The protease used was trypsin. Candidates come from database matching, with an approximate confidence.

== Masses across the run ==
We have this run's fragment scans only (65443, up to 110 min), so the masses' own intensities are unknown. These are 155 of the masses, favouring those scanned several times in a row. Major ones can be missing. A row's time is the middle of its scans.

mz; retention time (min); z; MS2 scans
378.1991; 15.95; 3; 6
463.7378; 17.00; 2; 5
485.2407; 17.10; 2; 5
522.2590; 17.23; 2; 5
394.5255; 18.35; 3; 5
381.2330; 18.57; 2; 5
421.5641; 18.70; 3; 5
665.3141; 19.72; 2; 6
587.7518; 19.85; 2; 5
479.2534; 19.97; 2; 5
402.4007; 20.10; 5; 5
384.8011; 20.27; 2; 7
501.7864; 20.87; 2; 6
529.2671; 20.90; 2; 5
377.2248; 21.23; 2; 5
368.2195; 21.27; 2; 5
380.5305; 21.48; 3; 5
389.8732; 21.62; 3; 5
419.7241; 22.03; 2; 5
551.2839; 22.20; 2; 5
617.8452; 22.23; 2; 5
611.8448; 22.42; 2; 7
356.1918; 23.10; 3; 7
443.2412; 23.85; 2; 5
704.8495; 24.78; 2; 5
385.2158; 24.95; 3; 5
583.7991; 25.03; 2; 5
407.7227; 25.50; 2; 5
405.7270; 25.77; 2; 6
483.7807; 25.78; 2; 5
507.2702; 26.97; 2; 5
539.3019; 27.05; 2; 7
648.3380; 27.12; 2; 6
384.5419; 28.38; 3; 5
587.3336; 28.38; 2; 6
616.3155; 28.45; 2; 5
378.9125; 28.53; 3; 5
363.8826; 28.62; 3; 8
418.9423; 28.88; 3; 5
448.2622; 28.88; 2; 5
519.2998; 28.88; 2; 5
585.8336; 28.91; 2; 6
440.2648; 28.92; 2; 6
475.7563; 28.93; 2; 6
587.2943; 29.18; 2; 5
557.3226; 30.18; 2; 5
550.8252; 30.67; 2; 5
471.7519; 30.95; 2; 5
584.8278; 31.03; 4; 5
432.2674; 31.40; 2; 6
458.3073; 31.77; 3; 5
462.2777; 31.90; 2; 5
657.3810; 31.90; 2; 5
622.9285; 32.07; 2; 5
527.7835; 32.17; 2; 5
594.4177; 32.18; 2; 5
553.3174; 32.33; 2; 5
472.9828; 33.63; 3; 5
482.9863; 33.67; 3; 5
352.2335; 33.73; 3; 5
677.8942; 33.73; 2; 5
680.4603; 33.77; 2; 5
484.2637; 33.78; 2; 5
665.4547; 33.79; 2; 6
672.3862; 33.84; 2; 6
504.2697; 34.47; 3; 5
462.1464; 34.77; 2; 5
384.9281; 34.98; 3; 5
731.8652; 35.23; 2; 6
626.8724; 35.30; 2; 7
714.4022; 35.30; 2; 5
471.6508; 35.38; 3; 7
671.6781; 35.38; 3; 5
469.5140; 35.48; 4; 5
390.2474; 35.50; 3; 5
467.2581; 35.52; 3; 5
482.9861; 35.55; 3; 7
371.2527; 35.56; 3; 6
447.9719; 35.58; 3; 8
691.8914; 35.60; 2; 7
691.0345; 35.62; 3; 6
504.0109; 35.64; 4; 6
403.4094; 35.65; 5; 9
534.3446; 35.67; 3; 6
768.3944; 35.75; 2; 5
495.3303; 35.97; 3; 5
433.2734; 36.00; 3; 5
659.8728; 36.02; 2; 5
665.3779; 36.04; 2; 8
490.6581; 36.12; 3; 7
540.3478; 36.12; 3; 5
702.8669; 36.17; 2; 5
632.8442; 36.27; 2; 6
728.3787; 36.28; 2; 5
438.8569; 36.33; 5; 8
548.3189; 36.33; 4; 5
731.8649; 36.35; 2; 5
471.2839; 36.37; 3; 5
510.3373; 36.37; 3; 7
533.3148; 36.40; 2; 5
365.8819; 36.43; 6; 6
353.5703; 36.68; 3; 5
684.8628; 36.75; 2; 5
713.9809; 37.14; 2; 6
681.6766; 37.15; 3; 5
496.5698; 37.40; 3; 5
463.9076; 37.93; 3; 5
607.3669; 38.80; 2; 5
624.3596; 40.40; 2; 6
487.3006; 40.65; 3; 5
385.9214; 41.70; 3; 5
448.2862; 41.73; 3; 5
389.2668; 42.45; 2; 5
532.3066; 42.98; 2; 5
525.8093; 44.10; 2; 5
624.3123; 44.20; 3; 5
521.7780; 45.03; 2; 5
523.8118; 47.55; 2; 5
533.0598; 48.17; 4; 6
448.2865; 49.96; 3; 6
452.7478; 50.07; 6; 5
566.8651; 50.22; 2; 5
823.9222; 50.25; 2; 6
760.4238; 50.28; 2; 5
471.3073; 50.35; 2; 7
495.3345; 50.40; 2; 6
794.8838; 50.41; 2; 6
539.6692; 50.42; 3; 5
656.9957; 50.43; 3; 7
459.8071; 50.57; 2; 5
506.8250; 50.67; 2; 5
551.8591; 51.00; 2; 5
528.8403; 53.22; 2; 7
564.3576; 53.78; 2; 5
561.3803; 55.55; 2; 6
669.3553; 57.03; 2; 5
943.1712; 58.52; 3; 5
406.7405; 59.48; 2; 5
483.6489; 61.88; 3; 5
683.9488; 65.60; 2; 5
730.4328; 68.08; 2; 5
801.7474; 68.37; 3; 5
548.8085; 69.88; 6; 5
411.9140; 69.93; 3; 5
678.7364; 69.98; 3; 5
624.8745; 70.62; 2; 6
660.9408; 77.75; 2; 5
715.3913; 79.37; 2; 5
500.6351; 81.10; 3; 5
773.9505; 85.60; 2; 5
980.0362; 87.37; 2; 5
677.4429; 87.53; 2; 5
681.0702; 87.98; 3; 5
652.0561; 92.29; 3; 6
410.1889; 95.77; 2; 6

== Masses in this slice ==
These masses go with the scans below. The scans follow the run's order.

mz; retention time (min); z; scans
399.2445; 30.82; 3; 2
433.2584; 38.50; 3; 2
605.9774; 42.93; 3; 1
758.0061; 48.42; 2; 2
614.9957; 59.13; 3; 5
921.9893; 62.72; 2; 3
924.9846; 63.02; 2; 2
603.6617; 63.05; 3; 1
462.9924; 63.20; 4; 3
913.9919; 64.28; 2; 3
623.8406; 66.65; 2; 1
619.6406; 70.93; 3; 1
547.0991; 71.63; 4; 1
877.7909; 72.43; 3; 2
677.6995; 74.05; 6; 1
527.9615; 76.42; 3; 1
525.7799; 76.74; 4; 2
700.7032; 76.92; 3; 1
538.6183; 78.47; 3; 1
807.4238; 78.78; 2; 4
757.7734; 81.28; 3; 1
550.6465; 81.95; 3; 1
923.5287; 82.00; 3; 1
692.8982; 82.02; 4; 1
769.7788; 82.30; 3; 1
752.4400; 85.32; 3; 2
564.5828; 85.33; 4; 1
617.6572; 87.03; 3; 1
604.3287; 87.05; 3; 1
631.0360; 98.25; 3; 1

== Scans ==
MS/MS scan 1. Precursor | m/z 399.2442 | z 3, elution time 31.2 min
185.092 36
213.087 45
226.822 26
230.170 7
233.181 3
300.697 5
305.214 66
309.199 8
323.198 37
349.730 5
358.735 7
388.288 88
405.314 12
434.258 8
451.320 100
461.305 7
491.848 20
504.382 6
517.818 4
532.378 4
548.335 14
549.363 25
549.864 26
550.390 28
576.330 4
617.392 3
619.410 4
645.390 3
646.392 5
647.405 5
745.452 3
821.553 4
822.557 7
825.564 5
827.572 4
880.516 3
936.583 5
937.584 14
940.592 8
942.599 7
Sequence: unassigned

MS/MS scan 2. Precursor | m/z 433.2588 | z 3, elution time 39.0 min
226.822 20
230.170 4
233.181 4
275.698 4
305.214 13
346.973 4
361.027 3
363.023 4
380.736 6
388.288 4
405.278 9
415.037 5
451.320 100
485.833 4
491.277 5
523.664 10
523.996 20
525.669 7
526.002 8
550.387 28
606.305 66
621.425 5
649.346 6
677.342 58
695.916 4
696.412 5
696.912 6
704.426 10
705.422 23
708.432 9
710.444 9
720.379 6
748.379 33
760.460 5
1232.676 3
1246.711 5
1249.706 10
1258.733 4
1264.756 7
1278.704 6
Sequence: [TMTpro]-EGDAAVK[TMTpro] [0.95]
What each peak is: [(451.320, "y(1)"), (550.387, "y(2)"), (275.698, "y(2)(2+)"), (621.425, "y(3)"), (491.277, "b(2)"), (606.305, "b(3)"), (677.342, "b(4)"), (748.379, "b(5)"), (649.346, "a(4)"), (720.379, "a(5)"), (305.214, "cleaved tag")]

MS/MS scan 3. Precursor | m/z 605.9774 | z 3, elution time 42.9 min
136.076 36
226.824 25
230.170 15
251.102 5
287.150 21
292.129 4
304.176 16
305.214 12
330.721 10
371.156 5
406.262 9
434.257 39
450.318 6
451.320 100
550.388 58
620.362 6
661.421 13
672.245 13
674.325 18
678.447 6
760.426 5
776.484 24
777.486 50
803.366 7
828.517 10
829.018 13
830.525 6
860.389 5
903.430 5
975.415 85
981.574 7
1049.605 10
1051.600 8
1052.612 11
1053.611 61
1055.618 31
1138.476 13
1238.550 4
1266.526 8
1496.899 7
Sequence: FRPGTDEGDYQVK[TMTpro] [0.99]
What each peak is: [(451.320, "y(1)"), (550.388, "y(2)"), (678.447, "y(3)"), (304.176, "b(2)"), (674.325, "b(6)"), (803.366, "b(7)"), (860.389, "b(8)"), (975.415, "b(9)"), (1138.476, "b(10)"), (1266.526, "b(11)"), (661.421, "y(3)-NH3"), (287.150, "b(2)-NH3"), (1238.550, "a(11)"), (292.129, "YQ internal"), (371.156, "PGTD internal"), (136.076, "immonium Y"), (305.214, "cleaved tag")]

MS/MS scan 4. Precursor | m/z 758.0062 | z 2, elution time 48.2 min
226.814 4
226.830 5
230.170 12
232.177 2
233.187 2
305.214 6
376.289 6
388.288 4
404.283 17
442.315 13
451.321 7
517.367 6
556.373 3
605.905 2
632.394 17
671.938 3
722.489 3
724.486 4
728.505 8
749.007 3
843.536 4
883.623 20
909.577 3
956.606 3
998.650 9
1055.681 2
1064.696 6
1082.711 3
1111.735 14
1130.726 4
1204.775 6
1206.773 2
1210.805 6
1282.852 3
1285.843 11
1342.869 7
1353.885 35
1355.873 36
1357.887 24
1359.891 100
Sequence: unassigned

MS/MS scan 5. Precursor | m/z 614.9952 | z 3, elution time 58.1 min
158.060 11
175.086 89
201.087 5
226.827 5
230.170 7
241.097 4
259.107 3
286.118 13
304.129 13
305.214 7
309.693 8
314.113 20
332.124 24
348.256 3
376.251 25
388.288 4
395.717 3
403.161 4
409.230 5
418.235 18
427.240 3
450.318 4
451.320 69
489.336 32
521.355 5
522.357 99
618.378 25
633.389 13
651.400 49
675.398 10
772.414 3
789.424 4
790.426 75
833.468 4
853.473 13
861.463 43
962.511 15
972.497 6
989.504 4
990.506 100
Sequence: [TMTpro]-ALEGDAEW[Oxidation]EAK[TMTpro] [0.90]
What each peak is: [(451.320, "y(1)"), (522.357, "y(2)"), (651.400, "y(3)"), (853.473, "y(4)"), (427.240, "y(4)(2+)"), (376.251, "b(1)"), (489.336, "b(2)"), (618.378, "b(3)"), (675.398, "b(4)"), (790.426, "b(5)"), (861.463, "b(6)"), (990.506, "b(7)"), (633.389, "y(3)-H2O"), (418.235, "y(4)-H2O(2+)"), (772.414, "b(5)-H2O"), (972.497, "b(7)-H2O"), (348.256, "a(1)"), (833.468, "a(6)"), (962.511, "a(7)"), (201.087, "AE internal"), (304.129, "EW[Oxidation]-CO internal"), (314.113, "EW[Oxidation]-H2O internal"), (332.124, "EW[Oxidation] internal"), (403.161, "AEW[Oxidation] internal"), (305.214, "cleaved tag")]

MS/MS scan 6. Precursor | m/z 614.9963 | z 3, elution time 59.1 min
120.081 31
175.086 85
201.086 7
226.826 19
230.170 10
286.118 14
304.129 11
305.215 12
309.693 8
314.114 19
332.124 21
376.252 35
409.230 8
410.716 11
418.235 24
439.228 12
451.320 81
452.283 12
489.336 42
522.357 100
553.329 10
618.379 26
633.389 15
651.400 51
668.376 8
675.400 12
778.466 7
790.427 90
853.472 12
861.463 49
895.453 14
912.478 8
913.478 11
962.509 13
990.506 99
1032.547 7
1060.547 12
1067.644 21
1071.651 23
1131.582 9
The same precursor as scan 5. Shared peaks include that scan's b(4), b(5), b(6), b(7), y(1), y(2), y(3) and y(4).
Sequence: [TMTpro]-ALEGDAEW[Oxidation]EAK[TMTpro] [0.90]
What each peak is: [(451.320, "y(1)"), (522.357, "y(2)"), (651.400, "y(3)"), (853.472, "y(4)"), (376.252, "b(1)"), (489.336, "b(2)"), (618.379, "b(3)"), (675.400, "b(4)"), (790.427, "b(5)"), (861.463, "b(6)"), (990.506, "b(7)"), (633.389, "y(3)-H2O"), (418.235, "y(4)-H2O(2+)"), (962.509, "a(7)"), (201.086, "AE internal"), (304.129, "EW[Oxidation]-CO internal"), (314.114, "EW[Oxidation]-H2O internal"), (332.124, "EW[Oxidation] internal"), (305.215, "cleaved tag")]

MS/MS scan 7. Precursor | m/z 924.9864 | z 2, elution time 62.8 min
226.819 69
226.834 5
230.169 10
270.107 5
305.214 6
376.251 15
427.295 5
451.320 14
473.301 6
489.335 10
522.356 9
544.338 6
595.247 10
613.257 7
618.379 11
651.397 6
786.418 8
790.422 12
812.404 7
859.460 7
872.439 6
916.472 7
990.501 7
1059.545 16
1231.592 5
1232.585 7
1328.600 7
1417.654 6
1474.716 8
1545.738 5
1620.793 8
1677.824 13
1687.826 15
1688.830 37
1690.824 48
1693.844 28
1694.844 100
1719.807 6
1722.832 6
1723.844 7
Relative to scan 6, the neutral mass is about 5.99 Da heavier. The peaks in common include that scan's b(1), b(2), b(3), b(5), b(7), y(1) and y(2). Shifted by that mass: that scan's y(4) to 859.460.
Sequence: [TMTpro]-ALEGDAEWEAK[TMTpro], carrying a sodium ion in place of a proton (+21.982 Da) at an undetermined site [0.90]
What each peak is: [(451.320, "y(1)"), (522.356, "y(2)"), (859.460, "y(4)"), (1059.545, "y(6)"), (1231.592, "y(8)"), (376.251, "b(1)"), (489.335, "b(2)"), (618.379, "b(3)"), (790.422, "b(5)"), (990.501, "b(7)"), (916.472, "precursor-NH3(2+)"), (305.214, "cleaved tag"), (1232.585, "y(8) M+1")]

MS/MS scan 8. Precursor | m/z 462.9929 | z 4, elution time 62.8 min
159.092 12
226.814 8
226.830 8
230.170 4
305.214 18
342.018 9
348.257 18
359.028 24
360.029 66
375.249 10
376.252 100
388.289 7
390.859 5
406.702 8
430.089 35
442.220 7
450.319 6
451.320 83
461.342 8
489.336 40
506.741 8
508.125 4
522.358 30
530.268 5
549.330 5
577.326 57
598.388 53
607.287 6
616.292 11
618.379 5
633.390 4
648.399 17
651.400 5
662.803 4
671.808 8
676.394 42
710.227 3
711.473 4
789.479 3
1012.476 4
Same neutral mass as scan 7, at another charge and at about the same time. A modification may sit on another residue here, which would move the fragments between the two sites. The peaks in common include that scan's b(1), b(2), b(3), y(1) and y(2).
Sequence: [TMTpro]-ALEGDAEWEAK[TMTpro] + a sodium ion in place of a proton (+21.982 Da) (site open) [0.90]
What each peak is: [(451.320, "y(1)"), (522.358, "y(2)"), (651.400, "y(3)"), (376.252, "b(1)"), (489.336, "b(2)"), (618.379, "b(3)"), (633.390, "y(3)-H2O"), (671.808, "y(9)-H2O(2+)"), (348.257, "a(1)"), (461.342, "a(2)"), (159.092, "immonium W"), (305.214, "cleaved tag")]

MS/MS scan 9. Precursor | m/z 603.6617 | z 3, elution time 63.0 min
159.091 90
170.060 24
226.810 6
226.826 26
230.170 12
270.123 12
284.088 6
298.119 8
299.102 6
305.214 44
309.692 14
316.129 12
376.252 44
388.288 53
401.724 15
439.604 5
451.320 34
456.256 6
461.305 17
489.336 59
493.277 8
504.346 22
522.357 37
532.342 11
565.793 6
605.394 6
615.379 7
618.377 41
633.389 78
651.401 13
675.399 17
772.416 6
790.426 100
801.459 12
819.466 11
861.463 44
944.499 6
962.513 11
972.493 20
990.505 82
Compared with scan 5, the neutral mass is about 34.00 Da lighter. The peaks in common include that scan's b(2), b(3), b(4), b(5), b(6), b(7), y(1) and y(2). Moved by the same mass: that scan's y(4) to 819.466.
Sequence: [TMTpro]-ALEGDAEWE[Dehydrated]AK[TMTpro] [0.90]
What each peak is: [(451.320, "y(1)"), (522.357, "y(2)"), (633.389, "y(3)"), (819.466, "y(4)"), (376.252, "b(1)"), (489.336, "b(2)"), (618.377, "b(3)"), (675.399, "b(4)"), (790.426, "b(5)"), (861.463, "b(6)"), (990.505, "b(7)"), (504.346, "y(2)-H2O"), (615.379, "y(3)-H2O"), (801.459, "y(4)-H2O"), (401.724, "y(4)-NH3(2+)"), (772.416, "b(5)-H2O"), (972.493, "b(7)-H2O"), (962.513, "a(7)"), (270.123, "WE[Dehydrated]-CO internal"), (298.119, "WE[Dehydrated] internal"), (316.129, "EW internal"), (159.091, "immonium W"), (305.214, "cleaved tag")]

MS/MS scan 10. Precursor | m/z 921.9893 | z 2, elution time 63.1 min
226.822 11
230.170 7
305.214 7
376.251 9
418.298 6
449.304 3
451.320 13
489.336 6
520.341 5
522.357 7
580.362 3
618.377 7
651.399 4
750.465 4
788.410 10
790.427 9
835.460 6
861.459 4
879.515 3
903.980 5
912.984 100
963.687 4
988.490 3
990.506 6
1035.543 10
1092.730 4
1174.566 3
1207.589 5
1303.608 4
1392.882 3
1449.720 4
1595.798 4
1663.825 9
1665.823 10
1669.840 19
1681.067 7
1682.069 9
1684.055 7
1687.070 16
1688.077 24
Same neutral mass as scan 5, at another charge, but 5 min later. Shared peaks include scan 5's b(2), b(3), b(5), b(6), b(7), y(1), y(2) and y(3).
Sequence: [TMTpro]-ALEGDAEW[Oxidation]EAK[TMTpro] [0.90]
What each peak is: [(451.320, "y(1)"), (522.357, "y(2)"), (651.399, "y(3)"), (376.251, "b(1)"), (489.336, "b(2)"), (618.377, "b(3)"), (790.427, "b(5)"), (861.459, "b(6)"), (990.506, "b(7)"), (835.460, "y(4)-H2O"), (1035.543, "y(6)-H2O"), (1207.589, "y(8)-H2O"), (1449.720, "y(10)-H2O"), (1174.566, "b(8)-H2O"), (1303.608, "b(9)-H2O"), (912.984, "precursor-H2O(2+)"), (305.214, "cleaved tag")]

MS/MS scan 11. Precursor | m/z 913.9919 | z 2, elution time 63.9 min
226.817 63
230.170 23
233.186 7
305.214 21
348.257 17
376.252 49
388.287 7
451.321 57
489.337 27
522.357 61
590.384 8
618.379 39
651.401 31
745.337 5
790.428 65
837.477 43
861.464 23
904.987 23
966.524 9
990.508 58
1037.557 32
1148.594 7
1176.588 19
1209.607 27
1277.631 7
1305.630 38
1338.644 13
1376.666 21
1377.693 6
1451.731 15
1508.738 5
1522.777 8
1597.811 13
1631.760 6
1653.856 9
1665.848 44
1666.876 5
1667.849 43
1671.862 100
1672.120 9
Against scan 5, this peptide measures about 15.99 Da lighter. Recurring here: that scan's b(2), b(3), b(5), b(6), b(7), y(1), y(2) and y(3). Moved by the same mass: scan 5's y(4) to 837.477.
Sequence: [TMTpro]-ALEGDAEWEAK[TMTpro] [0.99]
What each peak is: [(451.321, "y(1)"), (522.357, "y(2)"), (651.401, "y(3)"), (837.477, "y(4)"), (966.524, "y(5)"), (1037.557, "y(6)"), (1209.607, "y(8)"), (1338.644, "y(9)"), (1451.731, "y(10)"), (376.252, "b(1)"), (489.337, "b(2)"), (618.379, "b(3)"), (790.428, "b(5)"), (861.464, "b(6)"), (990.508, "b(7)"), (1176.588, "b(8)"), (1305.630, "b(9)"), (1376.666, "b(10)"), (348.257, "a(1)"), (590.384, "a(3)"), (1148.594, "a(8)"), (1277.631, "a(9)"), (904.987, "precursor-H2O(2+)"), (305.214, "cleaved tag")]

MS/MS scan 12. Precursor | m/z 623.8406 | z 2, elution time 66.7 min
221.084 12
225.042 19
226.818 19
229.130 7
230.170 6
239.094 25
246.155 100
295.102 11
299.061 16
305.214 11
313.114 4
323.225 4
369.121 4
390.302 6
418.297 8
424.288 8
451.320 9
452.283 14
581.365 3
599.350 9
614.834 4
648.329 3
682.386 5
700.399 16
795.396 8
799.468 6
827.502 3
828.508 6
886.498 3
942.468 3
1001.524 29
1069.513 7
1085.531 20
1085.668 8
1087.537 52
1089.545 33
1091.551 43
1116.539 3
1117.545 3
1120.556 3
Sequence: [TMTpro]-FFTVSDAR [0.99]
What each peak is: [(246.155, "y(2)"), (648.329, "y(6)"), (795.396, "y(7)"), (452.283, "b(1)"), (599.350, "b(2)"), (700.399, "b(3)"), (799.468, "b(4)"), (886.498, "b(5)"), (1001.524, "b(6)"), (229.130, "y(2)-NH3"), (682.386, "b(3)-H2O"), (424.288, "a(1)"), (614.834, "precursor-H2O(2+)"), (305.214, "cleaved tag")]

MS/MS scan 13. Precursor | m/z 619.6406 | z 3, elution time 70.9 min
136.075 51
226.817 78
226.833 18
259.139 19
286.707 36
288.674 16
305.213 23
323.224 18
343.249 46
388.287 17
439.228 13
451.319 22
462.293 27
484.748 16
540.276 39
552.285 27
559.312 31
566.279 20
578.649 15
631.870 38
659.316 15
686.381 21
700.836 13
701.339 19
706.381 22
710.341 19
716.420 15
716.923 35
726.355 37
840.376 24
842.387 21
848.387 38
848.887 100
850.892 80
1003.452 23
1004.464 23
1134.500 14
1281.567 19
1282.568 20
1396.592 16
Sequence: [TMTpro]-RDFMNYWTYTR [0.99]
What each peak is: [(439.228, "y(3)"), (540.276, "y(4)"), (726.355, "y(5)"), (1003.452, "y(7)"), (1134.500, "y(8)"), (1281.567, "y(9)"), (1396.592, "y(10)"), (288.674, "b(2)(2+)"), (484.748, "b(5)(2+)"), (566.279, "b(6)(2+)"), (659.316, "b(7)(2+)"), (259.139, "y(2)-NH3"), (559.312, "b(2)-NH3"), (706.381, "b(3)-NH3"), (700.836, "b(8)-H2O(2+)"), (136.075, "immonium Y"), (305.213, "cleaved tag"), (701.339, "b(8)-H2O(2+) M+1"), (1004.464, "y(7) M+1"), (1282.568, "y(9) M+1")]

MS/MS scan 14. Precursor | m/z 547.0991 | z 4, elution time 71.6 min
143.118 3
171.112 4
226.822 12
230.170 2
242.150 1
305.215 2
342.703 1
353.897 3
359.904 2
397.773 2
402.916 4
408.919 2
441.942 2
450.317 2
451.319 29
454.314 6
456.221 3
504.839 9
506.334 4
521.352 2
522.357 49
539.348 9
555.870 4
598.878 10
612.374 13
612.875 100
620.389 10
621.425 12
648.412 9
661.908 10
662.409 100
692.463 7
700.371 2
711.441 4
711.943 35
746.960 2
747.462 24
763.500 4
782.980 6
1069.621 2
Sequence: [TMTpro]-K[TMTpro]GLTSEVVAAVAK[TMTpro] [0.99]
What each peak is: [(451.319, "y(1)"), (522.357, "y(2)"), (621.425, "y(3)"), (692.463, "y(4)"), (763.500, "y(5)"), (397.773, "b(2)(2+)"), (454.314, "b(3)(2+)"), (504.839, "b(4)(2+)"), (612.875, "b(6)(2+)"), (662.409, "b(7)(2+)"), (711.943, "b(8)(2+)"), (747.462, "b(9)(2+)"), (782.980, "b(10)(2+)"), (539.348, "b(5)-H2O(2+)"), (143.118, "GL-CO internal"), (171.112, "GL internal"), (242.150, "VAA internal"), (305.215, "cleaved tag")]

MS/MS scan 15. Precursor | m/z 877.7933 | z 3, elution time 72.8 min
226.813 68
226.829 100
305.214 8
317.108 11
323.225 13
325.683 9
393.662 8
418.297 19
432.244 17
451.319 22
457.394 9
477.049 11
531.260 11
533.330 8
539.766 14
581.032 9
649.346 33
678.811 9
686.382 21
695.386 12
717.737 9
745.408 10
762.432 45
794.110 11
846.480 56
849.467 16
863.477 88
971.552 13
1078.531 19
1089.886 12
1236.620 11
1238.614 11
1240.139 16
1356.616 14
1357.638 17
Sequence: [TMTpro]-NTELSNDYDVLTVPADEK[TMTpro] [0.90]
What each peak is: [(451.319, "y(1)"), (695.386, "y(3)"), (863.477, "y(5)"), (432.244, "y(5)(2+)"), (649.346, "b(3)"), (762.432, "b(4)"), (849.467, "b(5)"), (1078.531, "b(7)"), (1356.616, "b(9)"), (745.408, "b(4)-NH3"), (317.108, "SND internal"), (305.214, "cleaved tag")]

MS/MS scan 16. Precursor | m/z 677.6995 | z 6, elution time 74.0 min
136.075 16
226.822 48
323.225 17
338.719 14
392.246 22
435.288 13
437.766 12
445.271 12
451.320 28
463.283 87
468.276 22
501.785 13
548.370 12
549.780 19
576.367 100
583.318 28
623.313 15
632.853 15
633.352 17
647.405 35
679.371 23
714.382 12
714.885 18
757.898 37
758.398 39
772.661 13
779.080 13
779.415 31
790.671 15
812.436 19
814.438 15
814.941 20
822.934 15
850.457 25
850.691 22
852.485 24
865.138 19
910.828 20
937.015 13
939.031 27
Sequence: no confident match

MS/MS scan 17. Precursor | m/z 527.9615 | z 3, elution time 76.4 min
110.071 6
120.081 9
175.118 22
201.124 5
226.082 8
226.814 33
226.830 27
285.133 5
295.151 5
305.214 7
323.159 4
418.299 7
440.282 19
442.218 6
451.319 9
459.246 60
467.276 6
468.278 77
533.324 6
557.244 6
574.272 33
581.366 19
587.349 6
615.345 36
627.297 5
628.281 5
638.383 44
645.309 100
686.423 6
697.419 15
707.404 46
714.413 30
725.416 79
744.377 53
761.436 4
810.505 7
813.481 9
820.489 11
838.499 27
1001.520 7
Sequence: [TMTpro]-YIGSLVADFHR [0.99]
What each peak is: [(175.118, "y(1)"), (459.246, "y(3)"), (574.272, "y(4)"), (645.309, "y(5)"), (323.159, "y(5)(2+)"), (744.377, "y(6)"), (1001.520, "y(9)"), (468.278, "b(1)"), (581.366, "b(2)"), (638.383, "b(3)"), (725.416, "b(4)"), (838.499, "b(5)"), (295.151, "y(2)-NH3"), (442.218, "y(3)-NH3"), (557.244, "y(4)-NH3"), (627.297, "y(5)-H2O"), (628.281, "y(5)-NH3"), (707.404, "b(4)-H2O"), (820.489, "b(5)-H2O"), (440.282, "a(1)"), (697.419, "a(4)"), (810.505, "a(5)"), (201.124, "SL internal"), (285.133, "FH internal"), (110.071, "immonium H"), (120.081, "immonium F"), (305.214, "cleaved tag")]

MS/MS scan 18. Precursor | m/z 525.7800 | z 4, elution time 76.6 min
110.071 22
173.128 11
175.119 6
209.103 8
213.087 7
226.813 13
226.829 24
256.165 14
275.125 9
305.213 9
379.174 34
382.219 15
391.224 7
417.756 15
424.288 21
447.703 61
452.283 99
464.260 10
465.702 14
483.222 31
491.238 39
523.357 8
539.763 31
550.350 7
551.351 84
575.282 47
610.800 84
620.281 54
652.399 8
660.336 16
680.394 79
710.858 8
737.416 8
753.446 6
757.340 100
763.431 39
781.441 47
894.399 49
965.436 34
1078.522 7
Sequence: [TMTpro]-FVETVAALAHHEGMGAR [0.99]
What each peak is: [(175.119, "y(1)"), (491.238, "y(5)"), (620.281, "y(6)"), (757.340, "y(7)"), (379.174, "y(7)(2+)"), (894.399, "y(8)"), (447.703, "y(8)(2+)"), (965.436, "y(9)"), (483.222, "y(9)(2+)"), (1078.522, "y(10)"), (539.763, "y(10)(2+)"), (575.282, "y(11)(2+)"), (610.800, "y(12)(2+)"), (660.336, "y(13)(2+)"), (710.858, "y(14)(2+)"), (452.283, "b(1)"), (551.351, "b(2)"), (680.394, "b(3)"), (781.441, "b(4)"), (763.431, "b(4)-H2O"), (424.288, "a(1)"), (523.357, "a(2)"), (652.399, "a(3)"), (753.446, "a(4)"), (209.103, "AH internal"), (256.165, "AAL internal"), (275.125, "HH internal"), (110.071, "immonium H"), (305.213, "cleaved tag")]

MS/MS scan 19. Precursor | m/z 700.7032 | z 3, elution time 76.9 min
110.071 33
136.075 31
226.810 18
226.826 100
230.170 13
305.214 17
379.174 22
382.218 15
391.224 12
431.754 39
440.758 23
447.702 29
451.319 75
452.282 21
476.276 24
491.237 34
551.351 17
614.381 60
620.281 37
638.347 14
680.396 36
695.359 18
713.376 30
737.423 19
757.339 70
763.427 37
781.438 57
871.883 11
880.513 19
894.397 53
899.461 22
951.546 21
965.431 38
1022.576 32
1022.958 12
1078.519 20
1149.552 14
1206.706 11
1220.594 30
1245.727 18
The same neutral mass as scan 18, in a different charge state and at about the same time. Shared peaks include that scan's y(5), y(6), y(7), y(7)(2+), y(8), y(8)(2+), y(9) and y(10).
Sequence: [TMTpro]-FVETVAALAHHEGMGAR [0.99]
What each peak is: [(491.237, "y(5)"), (620.281, "y(6)"), (757.339, "y(7)"), (379.174, "y(7)(2+)"), (894.397, "y(8)"), (447.702, "y(8)(2+)"), (965.431, "y(9)"), (1078.519, "y(10)"), (1149.552, "y(11)"), (1220.594, "y(12)"), (452.282, "b(1)"), (551.351, "b(2)"), (680.396, "b(3)"), (781.438, "b(4)"), (880.513, "b(5)"), (951.546, "b(6)"), (1022.576, "b(7)"), (1206.706, "b(9)"), (899.461, "b(14)(2+)"), (763.427, "b(4)-H2O"), (110.071, "immonium H"), (305.214, "cleaved tag")]

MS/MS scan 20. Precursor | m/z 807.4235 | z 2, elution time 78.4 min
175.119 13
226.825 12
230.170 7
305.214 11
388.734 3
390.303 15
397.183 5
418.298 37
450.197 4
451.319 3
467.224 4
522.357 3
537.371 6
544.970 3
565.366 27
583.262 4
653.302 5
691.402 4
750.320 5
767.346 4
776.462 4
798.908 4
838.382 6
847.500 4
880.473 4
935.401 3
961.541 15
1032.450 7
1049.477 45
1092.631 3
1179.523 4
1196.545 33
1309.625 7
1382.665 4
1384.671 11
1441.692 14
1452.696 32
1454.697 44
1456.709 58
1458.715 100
Sequence: [TMTpro]-LFPNANWYER [0.99]
What each peak is: [(175.119, "y(1)"), (467.224, "y(3)"), (653.302, "y(4)"), (767.346, "y(5)"), (838.382, "y(6)"), (1049.477, "y(8)"), (1196.545, "y(9)"), (418.298, "b(1)"), (565.366, "b(2)"), (776.462, "b(4)"), (847.500, "b(5)"), (961.541, "b(6)"), (450.197, "y(3)-NH3"), (750.320, "y(5)-NH3"), (935.401, "y(7)-NH3"), (1032.450, "y(8)-NH3"), (1179.523, "y(9)-NH3"), (390.303, "a(1)"), (537.371, "a(2)"), (798.908, "precursor-NH3(2+)"), (397.183, "PNAN internal"), (583.262, "PNANW internal"), (305.214, "cleaved tag")]

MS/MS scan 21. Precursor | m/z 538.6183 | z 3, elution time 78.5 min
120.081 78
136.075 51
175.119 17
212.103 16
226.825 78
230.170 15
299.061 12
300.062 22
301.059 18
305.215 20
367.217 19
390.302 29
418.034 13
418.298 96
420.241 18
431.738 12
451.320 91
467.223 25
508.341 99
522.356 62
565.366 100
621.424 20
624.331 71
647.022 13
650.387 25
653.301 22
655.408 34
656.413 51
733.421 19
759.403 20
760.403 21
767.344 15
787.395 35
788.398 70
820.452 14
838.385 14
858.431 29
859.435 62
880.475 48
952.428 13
The same neutral mass as scan 20, in a different charge state and at about the same time. Recurring here: scan 20's b(1), b(2), y(1), y(3), y(4), y(5) and y(6).
Sequence: [TMTpro]-LFPNANWYER [0.99]
What each peak is: [(175.119, "y(1)"), (467.223, "y(3)"), (653.301, "y(4)"), (767.344, "y(5)"), (838.385, "y(6)"), (952.428, "y(7)"), (418.298, "b(1)"), (565.366, "b(2)"), (390.302, "a(1)"), (120.081, "immonium F"), (136.075, "immonium Y"), (305.215, "cleaved tag")]
Looks chimeric with: [TMTpro]-DFGYAVFGK[TMTpro] (3+), giving y(1) 451.320, y(2) 508.341, b(3) 624.331, y(3) 655.408, b(4) 787.395, b(5) 858.431

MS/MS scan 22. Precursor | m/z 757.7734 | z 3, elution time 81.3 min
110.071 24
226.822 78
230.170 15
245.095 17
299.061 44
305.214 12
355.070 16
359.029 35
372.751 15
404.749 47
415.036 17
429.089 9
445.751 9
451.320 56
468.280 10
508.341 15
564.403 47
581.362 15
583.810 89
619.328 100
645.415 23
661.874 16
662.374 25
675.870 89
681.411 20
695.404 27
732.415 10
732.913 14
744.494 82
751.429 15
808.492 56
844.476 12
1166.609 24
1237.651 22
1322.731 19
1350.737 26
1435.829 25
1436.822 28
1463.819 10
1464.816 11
Sequence: [TMTpro]-RFSLEGGDALIPM[Oxidation]LK[TMTpro] [0.99]
What each peak is: [(451.320, "y(1)"), (564.403, "y(2)"), (808.492, "b(4)"), (404.749, "b(4)(2+)"), (1166.609, "b(8)"), (583.810, "b(8)(2+)"), (1237.651, "b(9)"), (619.328, "b(9)(2+)"), (1350.737, "b(10)"), (675.870, "b(10)(2+)"), (1463.819, "b(11)"), (732.415, "b(11)(2+)"), (744.494, "y(4)-CH4SO"), (1322.731, "a(10)"), (1435.829, "a(11)"), (245.095, "PM[Oxidation] internal"), (305.214, "cleaved tag"), (732.913, "b(11)(2+) M+1"), (1436.822, "a(11) M+1"), (1464.816, "b(11) M+1")]

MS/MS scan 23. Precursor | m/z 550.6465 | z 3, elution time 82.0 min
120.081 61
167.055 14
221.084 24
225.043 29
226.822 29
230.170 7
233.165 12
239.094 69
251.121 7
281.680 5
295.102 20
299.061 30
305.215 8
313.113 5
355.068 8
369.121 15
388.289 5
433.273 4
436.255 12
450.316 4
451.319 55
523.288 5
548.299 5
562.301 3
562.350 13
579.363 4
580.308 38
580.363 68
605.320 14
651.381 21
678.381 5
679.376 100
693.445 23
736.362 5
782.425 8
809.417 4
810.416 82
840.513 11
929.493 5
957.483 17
Sequence: [TMTpro]-MSGVMFLEK[TMTpro] [0.99]
What each peak is: [(451.319, "y(1)"), (580.363, "y(2)"), (693.445, "y(3)"), (840.513, "y(4)"), (436.255, "b(1)"), (523.288, "b(2)"), (580.308, "b(3)"), (679.376, "b(4)"), (810.416, "b(5)"), (957.483, "b(6)"), (562.350, "y(2)-H2O"), (281.680, "y(2)-H2O(2+)"), (562.301, "b(3)-H2O"), (651.381, "a(4)"), (782.425, "a(5)"), (929.493, "a(6)"), (120.081, "immonium F"), (305.215, "cleaved tag")]

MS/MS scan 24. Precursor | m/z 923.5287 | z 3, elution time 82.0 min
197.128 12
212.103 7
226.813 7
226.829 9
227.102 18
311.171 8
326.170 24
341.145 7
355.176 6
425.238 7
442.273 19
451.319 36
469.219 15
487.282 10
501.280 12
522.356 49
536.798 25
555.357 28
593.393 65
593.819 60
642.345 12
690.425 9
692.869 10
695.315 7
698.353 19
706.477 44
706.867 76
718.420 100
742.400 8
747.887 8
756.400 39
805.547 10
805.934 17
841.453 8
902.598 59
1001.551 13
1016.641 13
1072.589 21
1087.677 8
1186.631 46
Sequence: [TMTpro]-HLYPWANPEVVAANPVIAAK[TMTpro] [0.99]
What each peak is: [(451.319, "y(1)"), (522.356, "y(2)"), (593.393, "y(3)"), (706.477, "y(4)"), (805.547, "y(5)"), (902.598, "y(6)"), (1016.641, "y(7)"), (1087.677, "y(8)"), (442.273, "b(1)"), (555.357, "b(2)"), (718.420, "b(3)"), (1001.551, "b(5)"), (501.280, "b(5)(2+)"), (1072.589, "b(6)"), (536.798, "b(6)(2+)"), (1186.631, "b(7)"), (593.819, "b(7)(2+)"), (642.345, "b(8)(2+)"), (706.867, "b(9)(2+)"), (756.400, "b(10)(2+)"), (805.934, "b(11)(2+)"), (841.453, "b(12)(2+)"), (698.353, "b(9)-NH3(2+)"), (747.887, "b(10)-NH3(2+)"), (690.425, "a(3)"), (197.128, "PV internal"), (212.103, "NP internal"), (227.102, "PE internal"), (311.171, "NPV internal"), (326.170, "PEV internal"), (341.145, "NPE internal"), (355.176, "PWA internal"), (425.238, "PEVV internal"), (469.219, "PWAN internal"), (695.315, "PWANPE internal")]

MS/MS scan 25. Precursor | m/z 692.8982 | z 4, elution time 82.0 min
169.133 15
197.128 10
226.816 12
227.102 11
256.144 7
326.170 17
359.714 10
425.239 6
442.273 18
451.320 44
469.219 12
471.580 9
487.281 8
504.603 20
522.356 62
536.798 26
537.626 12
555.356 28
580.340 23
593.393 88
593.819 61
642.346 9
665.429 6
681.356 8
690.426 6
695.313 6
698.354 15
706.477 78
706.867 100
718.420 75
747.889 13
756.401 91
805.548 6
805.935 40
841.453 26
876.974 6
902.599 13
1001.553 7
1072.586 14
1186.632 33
Same neutral mass as scan 24, in a different charge state and at about the same time. The peaks in common include scan 24's b(11)(2+), b(12)(2+), y(1), y(2), y(3), y(4), y(5) and y(6).
Sequence: [TMTpro]-HLYPWANPEVVAANPVIAAK[TMTpro] [0.99]
What each peak is: [(451.320, "y(1)"), (522.356, "y(2)"), (593.393, "y(3)"), (706.477, "y(4)"), (805.548, "y(5)"), (902.599, "y(6)"), (442.273, "b(1)"), (555.356, "b(2)"), (718.420, "b(3)"), (359.714, "b(3)(2+)"), (1001.553, "b(5)"), (1072.586, "b(6)"), (536.798, "b(6)(2+)"), (1186.632, "b(7)"), (593.819, "b(7)(2+)"), (642.346, "b(8)(2+)"), (706.867, "b(9)(2+)"), (756.401, "b(10)(2+)"), (805.935, "b(11)(2+)"), (841.453, "b(12)(2+)"), (876.974, "b(13)(2+)"), (698.354, "b(9)-NH3(2+)"), (747.889, "b(10)-NH3(2+)"), (690.426, "a(3)"), (169.133, "PV-CO internal"), (197.128, "PV internal"), (227.102, "PE internal"), (326.170, "PEV internal"), (425.239, "PEVV internal"), (469.219, "PWAN internal"), (695.313, "PWANPE internal")]

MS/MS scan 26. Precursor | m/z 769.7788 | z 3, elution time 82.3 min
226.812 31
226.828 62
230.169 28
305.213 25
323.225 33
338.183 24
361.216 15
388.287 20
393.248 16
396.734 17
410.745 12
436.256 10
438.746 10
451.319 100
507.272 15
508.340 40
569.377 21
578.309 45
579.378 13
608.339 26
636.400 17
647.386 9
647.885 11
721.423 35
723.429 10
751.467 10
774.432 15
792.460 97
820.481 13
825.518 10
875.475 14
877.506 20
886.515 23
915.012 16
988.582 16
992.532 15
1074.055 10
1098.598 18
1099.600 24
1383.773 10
Sequence: [TMTpro]-MTAIAPVITIDGPSGAGK[TMTpro] [0.99]
What each peak is: [(451.319, "y(1)"), (508.340, "y(2)"), (579.378, "y(3)"), (636.400, "y(4)"), (723.429, "y(5)"), (820.481, "y(6)"), (410.745, "y(6)(2+)"), (877.506, "y(7)"), (992.532, "y(8)"), (436.256, "b(1)"), (608.339, "b(3)"), (721.423, "b(4)"), (792.460, "b(5)"), (988.582, "b(7)"), (305.213, "cleaved tag")]

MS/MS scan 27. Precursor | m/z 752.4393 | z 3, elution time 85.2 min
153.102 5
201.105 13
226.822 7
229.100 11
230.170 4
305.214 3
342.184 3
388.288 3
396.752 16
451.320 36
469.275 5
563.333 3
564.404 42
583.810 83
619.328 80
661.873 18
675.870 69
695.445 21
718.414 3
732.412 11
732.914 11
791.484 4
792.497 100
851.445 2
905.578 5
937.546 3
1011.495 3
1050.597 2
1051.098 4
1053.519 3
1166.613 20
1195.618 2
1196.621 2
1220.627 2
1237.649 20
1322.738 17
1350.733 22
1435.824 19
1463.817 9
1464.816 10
Against scan 22, this peptide measures about 16.00 Da lighter. The peaks in common include that scan's b(9), b(9)(2+), b(10), b(10)(2+), b(11), b(11)(2+), y(1) and y(2).
Sequence: [TMTpro]-RFSLEGGDALIPMLK[TMTpro] [0.99]
What each peak is: [(451.320, "y(1)"), (564.404, "y(2)"), (695.445, "y(3)"), (792.497, "y(4)"), (396.752, "y(4)(2+)"), (905.578, "y(5)"), (937.546, "b(5)"), (469.275, "b(5)(2+)"), (1166.613, "b(8)"), (583.810, "b(8)(2+)"), (1237.649, "b(9)"), (619.328, "b(9)(2+)"), (1350.733, "b(10)"), (675.870, "b(10)(2+)"), (1463.817, "b(11)"), (732.412, "b(11)(2+)"), (1220.627, "b(9)-NH3"), (1322.738, "a(10)"), (1435.824, "a(11)"), (201.105, "PM-CO internal"), (229.100, "PM internal"), (342.184, "IPM internal"), (305.214, "cleaved tag"), (732.914, "b(11)(2+) M+1"), (1464.816, "b(11) M+1")]

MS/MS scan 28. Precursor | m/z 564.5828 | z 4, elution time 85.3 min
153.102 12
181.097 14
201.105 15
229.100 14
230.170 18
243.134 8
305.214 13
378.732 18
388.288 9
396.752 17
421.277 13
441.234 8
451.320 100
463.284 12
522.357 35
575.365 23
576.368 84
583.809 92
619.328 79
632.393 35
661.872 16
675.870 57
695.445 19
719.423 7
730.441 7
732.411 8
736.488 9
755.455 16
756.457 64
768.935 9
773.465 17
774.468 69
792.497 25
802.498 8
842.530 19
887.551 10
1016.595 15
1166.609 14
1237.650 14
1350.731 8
The same neutral mass as scan 27, at another charge and at about the same time. The peaks in common include that scan's b(9)(2+), b(10), b(10)(2+), b(11)(2+), y(1), y(3), y(4) and y(4)(2+).
Sequence: [TMTpro]-RFSLEGGDALIPMLK[TMTpro] [0.90]
What each peak is: [(451.320, "y(1)"), (695.445, "y(3)"), (792.497, "y(4)"), (396.752, "y(4)(2+)"), (1166.609, "b(8)"), (583.809, "b(8)(2+)"), (1237.650, "b(9)"), (619.328, "b(9)(2+)"), (1350.731, "b(10)"), (675.870, "b(10)(2+)"), (732.411, "b(11)(2+)"), (201.105, "PM-CO internal"), (229.100, "PM internal"), (243.134, "LE internal"), (305.214, "cleaved tag")]

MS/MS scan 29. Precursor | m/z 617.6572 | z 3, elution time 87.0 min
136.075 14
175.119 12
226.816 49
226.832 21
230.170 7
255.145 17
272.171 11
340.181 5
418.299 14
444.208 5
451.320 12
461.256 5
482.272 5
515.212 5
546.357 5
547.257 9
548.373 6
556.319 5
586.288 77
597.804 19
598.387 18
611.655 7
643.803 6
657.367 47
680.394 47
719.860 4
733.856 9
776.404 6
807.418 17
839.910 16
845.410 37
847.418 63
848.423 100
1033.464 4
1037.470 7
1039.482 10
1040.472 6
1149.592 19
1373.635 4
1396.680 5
Sequence: [TMTpro]-LFDYLTDTGNLPR and a sodium ion in place of a proton (+21.982 Da), position not fixed by the fragments [0.90]
What each peak is: [(175.119, "y(1)"), (272.171, "y(2)"), (556.319, "y(5)"), (657.367, "y(6)"), (586.288, "y(10)(2+)"), (643.803, "y(11)(2+)"), (418.299, "b(1)"), (680.394, "b(3)"), (255.145, "y(2)-NH3"), (482.272, "y(4)-NH3"), (611.655, "precursor-H2O(3+)"), (515.212, "YLTD[Cation:Na] internal"), (136.075, "immonium Y")]

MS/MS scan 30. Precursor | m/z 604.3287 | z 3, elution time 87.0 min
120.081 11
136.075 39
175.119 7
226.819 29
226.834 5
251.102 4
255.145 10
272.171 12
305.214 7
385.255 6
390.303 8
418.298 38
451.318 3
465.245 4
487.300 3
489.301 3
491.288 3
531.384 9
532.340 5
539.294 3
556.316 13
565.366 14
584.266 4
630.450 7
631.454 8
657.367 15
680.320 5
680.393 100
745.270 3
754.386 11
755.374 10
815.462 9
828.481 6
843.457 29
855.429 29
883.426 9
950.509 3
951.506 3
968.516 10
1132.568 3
Relative to scan 29, the neutral mass is about 39.99 Da lighter. The peaks in common include that scan's b(1), b(3), y(1), y(2), y(5) and y(6).
Sequence: [TMTpro]-LFDYLTD[Dehydrated]TGNLPR [0.55]; else [TMTpro]-LFDYLT[Dehydrated]DTGNLPR [0.30]
The fragments leave the site open.
What each peak is (top candidate): [(175.119, "y(1)"), (272.171, "y(2)"), (385.255, "y(3)"), (556.316, "y(5)"), (657.367, "y(6)"), (754.386, "y(7)"), (855.429, "y(8)"), (968.516, "y(9)"), (418.298, "b(1)"), (565.366, "b(2)"), (680.393, "b(3)"), (843.457, "b(4)"), (255.145, "y(2)-NH3"), (539.294, "y(5)-NH3"), (950.509, "y(9)-H2O"), (390.303, "a(1)"), (815.462, "a(4)"), (120.081, "immonium F"), (136.075, "immonium Y"), (305.214, "cleaved tag"), (951.506, "y(9)-H2O M+1")]

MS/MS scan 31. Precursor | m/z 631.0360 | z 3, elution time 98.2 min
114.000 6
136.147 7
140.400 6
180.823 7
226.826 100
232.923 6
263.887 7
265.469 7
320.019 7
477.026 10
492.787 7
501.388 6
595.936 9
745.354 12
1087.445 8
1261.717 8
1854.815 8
Sequence: unknown

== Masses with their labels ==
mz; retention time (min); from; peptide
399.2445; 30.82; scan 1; unknown
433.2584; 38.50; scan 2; [TMTpro]-EGDAAVK[TMTpro]
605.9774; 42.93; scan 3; FRPGTDEGDYQVK[TMTpro]
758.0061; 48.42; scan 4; unknown
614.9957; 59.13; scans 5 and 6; [TMTpro]-ALEGDAEW[Oxidation]EAK[TMTpro]
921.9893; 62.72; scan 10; [TMTpro]-ALEGDAEW[Oxidation]EAK[TMTpro]
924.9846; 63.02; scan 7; [TMTpro]-ALEGDAEWEAK[TMTpro] with a sodium ion in place of a proton (+21.982 Da); the site is not settled
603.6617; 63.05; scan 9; [TMTpro]-ALEGDAEWE[Dehydrated]AK[TMTpro]
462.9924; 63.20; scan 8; [TMTpro]-ALEGDAEWEAK[TMTpro] + a sodium ion in place of a proton (+21.982 Da) (site open)
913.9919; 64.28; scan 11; [TMTpro]-ALEGDAEWEAK[TMTpro]
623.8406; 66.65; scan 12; [TMTpro]-FFTVSDAR
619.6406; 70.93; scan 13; [TMTpro]-RDFMNYWTYTR
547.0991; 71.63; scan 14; [TMTpro]-K[TMTpro]GLTSEVVAAVAK[TMTpro]
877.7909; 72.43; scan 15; [TMTpro]-NTELSNDYDVLTVPADEK[TMTpro]
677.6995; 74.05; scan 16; unknown
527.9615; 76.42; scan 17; [TMTpro]-YIGSLVADFHR
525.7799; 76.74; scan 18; [TMTpro]-FVETVAALAHHEGMGAR
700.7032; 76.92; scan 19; [TMTpro]-FVETVAALAHHEGMGAR
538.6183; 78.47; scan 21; [TMTpro]-LFPNANWYER
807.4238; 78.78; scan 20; [TMTpro]-LFPNANWYER
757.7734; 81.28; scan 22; [TMTpro]-RFSLEGGDALIPM[Oxidation]LK[TMTpro]
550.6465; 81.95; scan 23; [TMTpro]-MSGVMFLEK[TMTpro]
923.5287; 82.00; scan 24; [TMTpro]-HLYPWANPEVVAANPVIAAK[TMTpro]
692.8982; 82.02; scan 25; [TMTpro]-HLYPWANPEVVAANPVIAAK[TMTpro]
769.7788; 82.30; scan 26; [TMTpro]-MTAIAPVITIDGPSGAGK[TMTpro]
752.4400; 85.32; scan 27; [TMTpro]-RFSLEGGDALIPMLK[TMTpro]
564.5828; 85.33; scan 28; [TMTpro]-RFSLEGGDALIPMLK[TMTpro]
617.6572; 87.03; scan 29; [TMTpro]-LFDYLTDTGNLPR, carrying a sodium ion in place of a proton (+21.982 Da) at an undetermined site
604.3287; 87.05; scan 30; [TMTpro]-LFDYLTD[Dehydrated]TGNLPR (site uncertain)
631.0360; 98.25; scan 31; unknown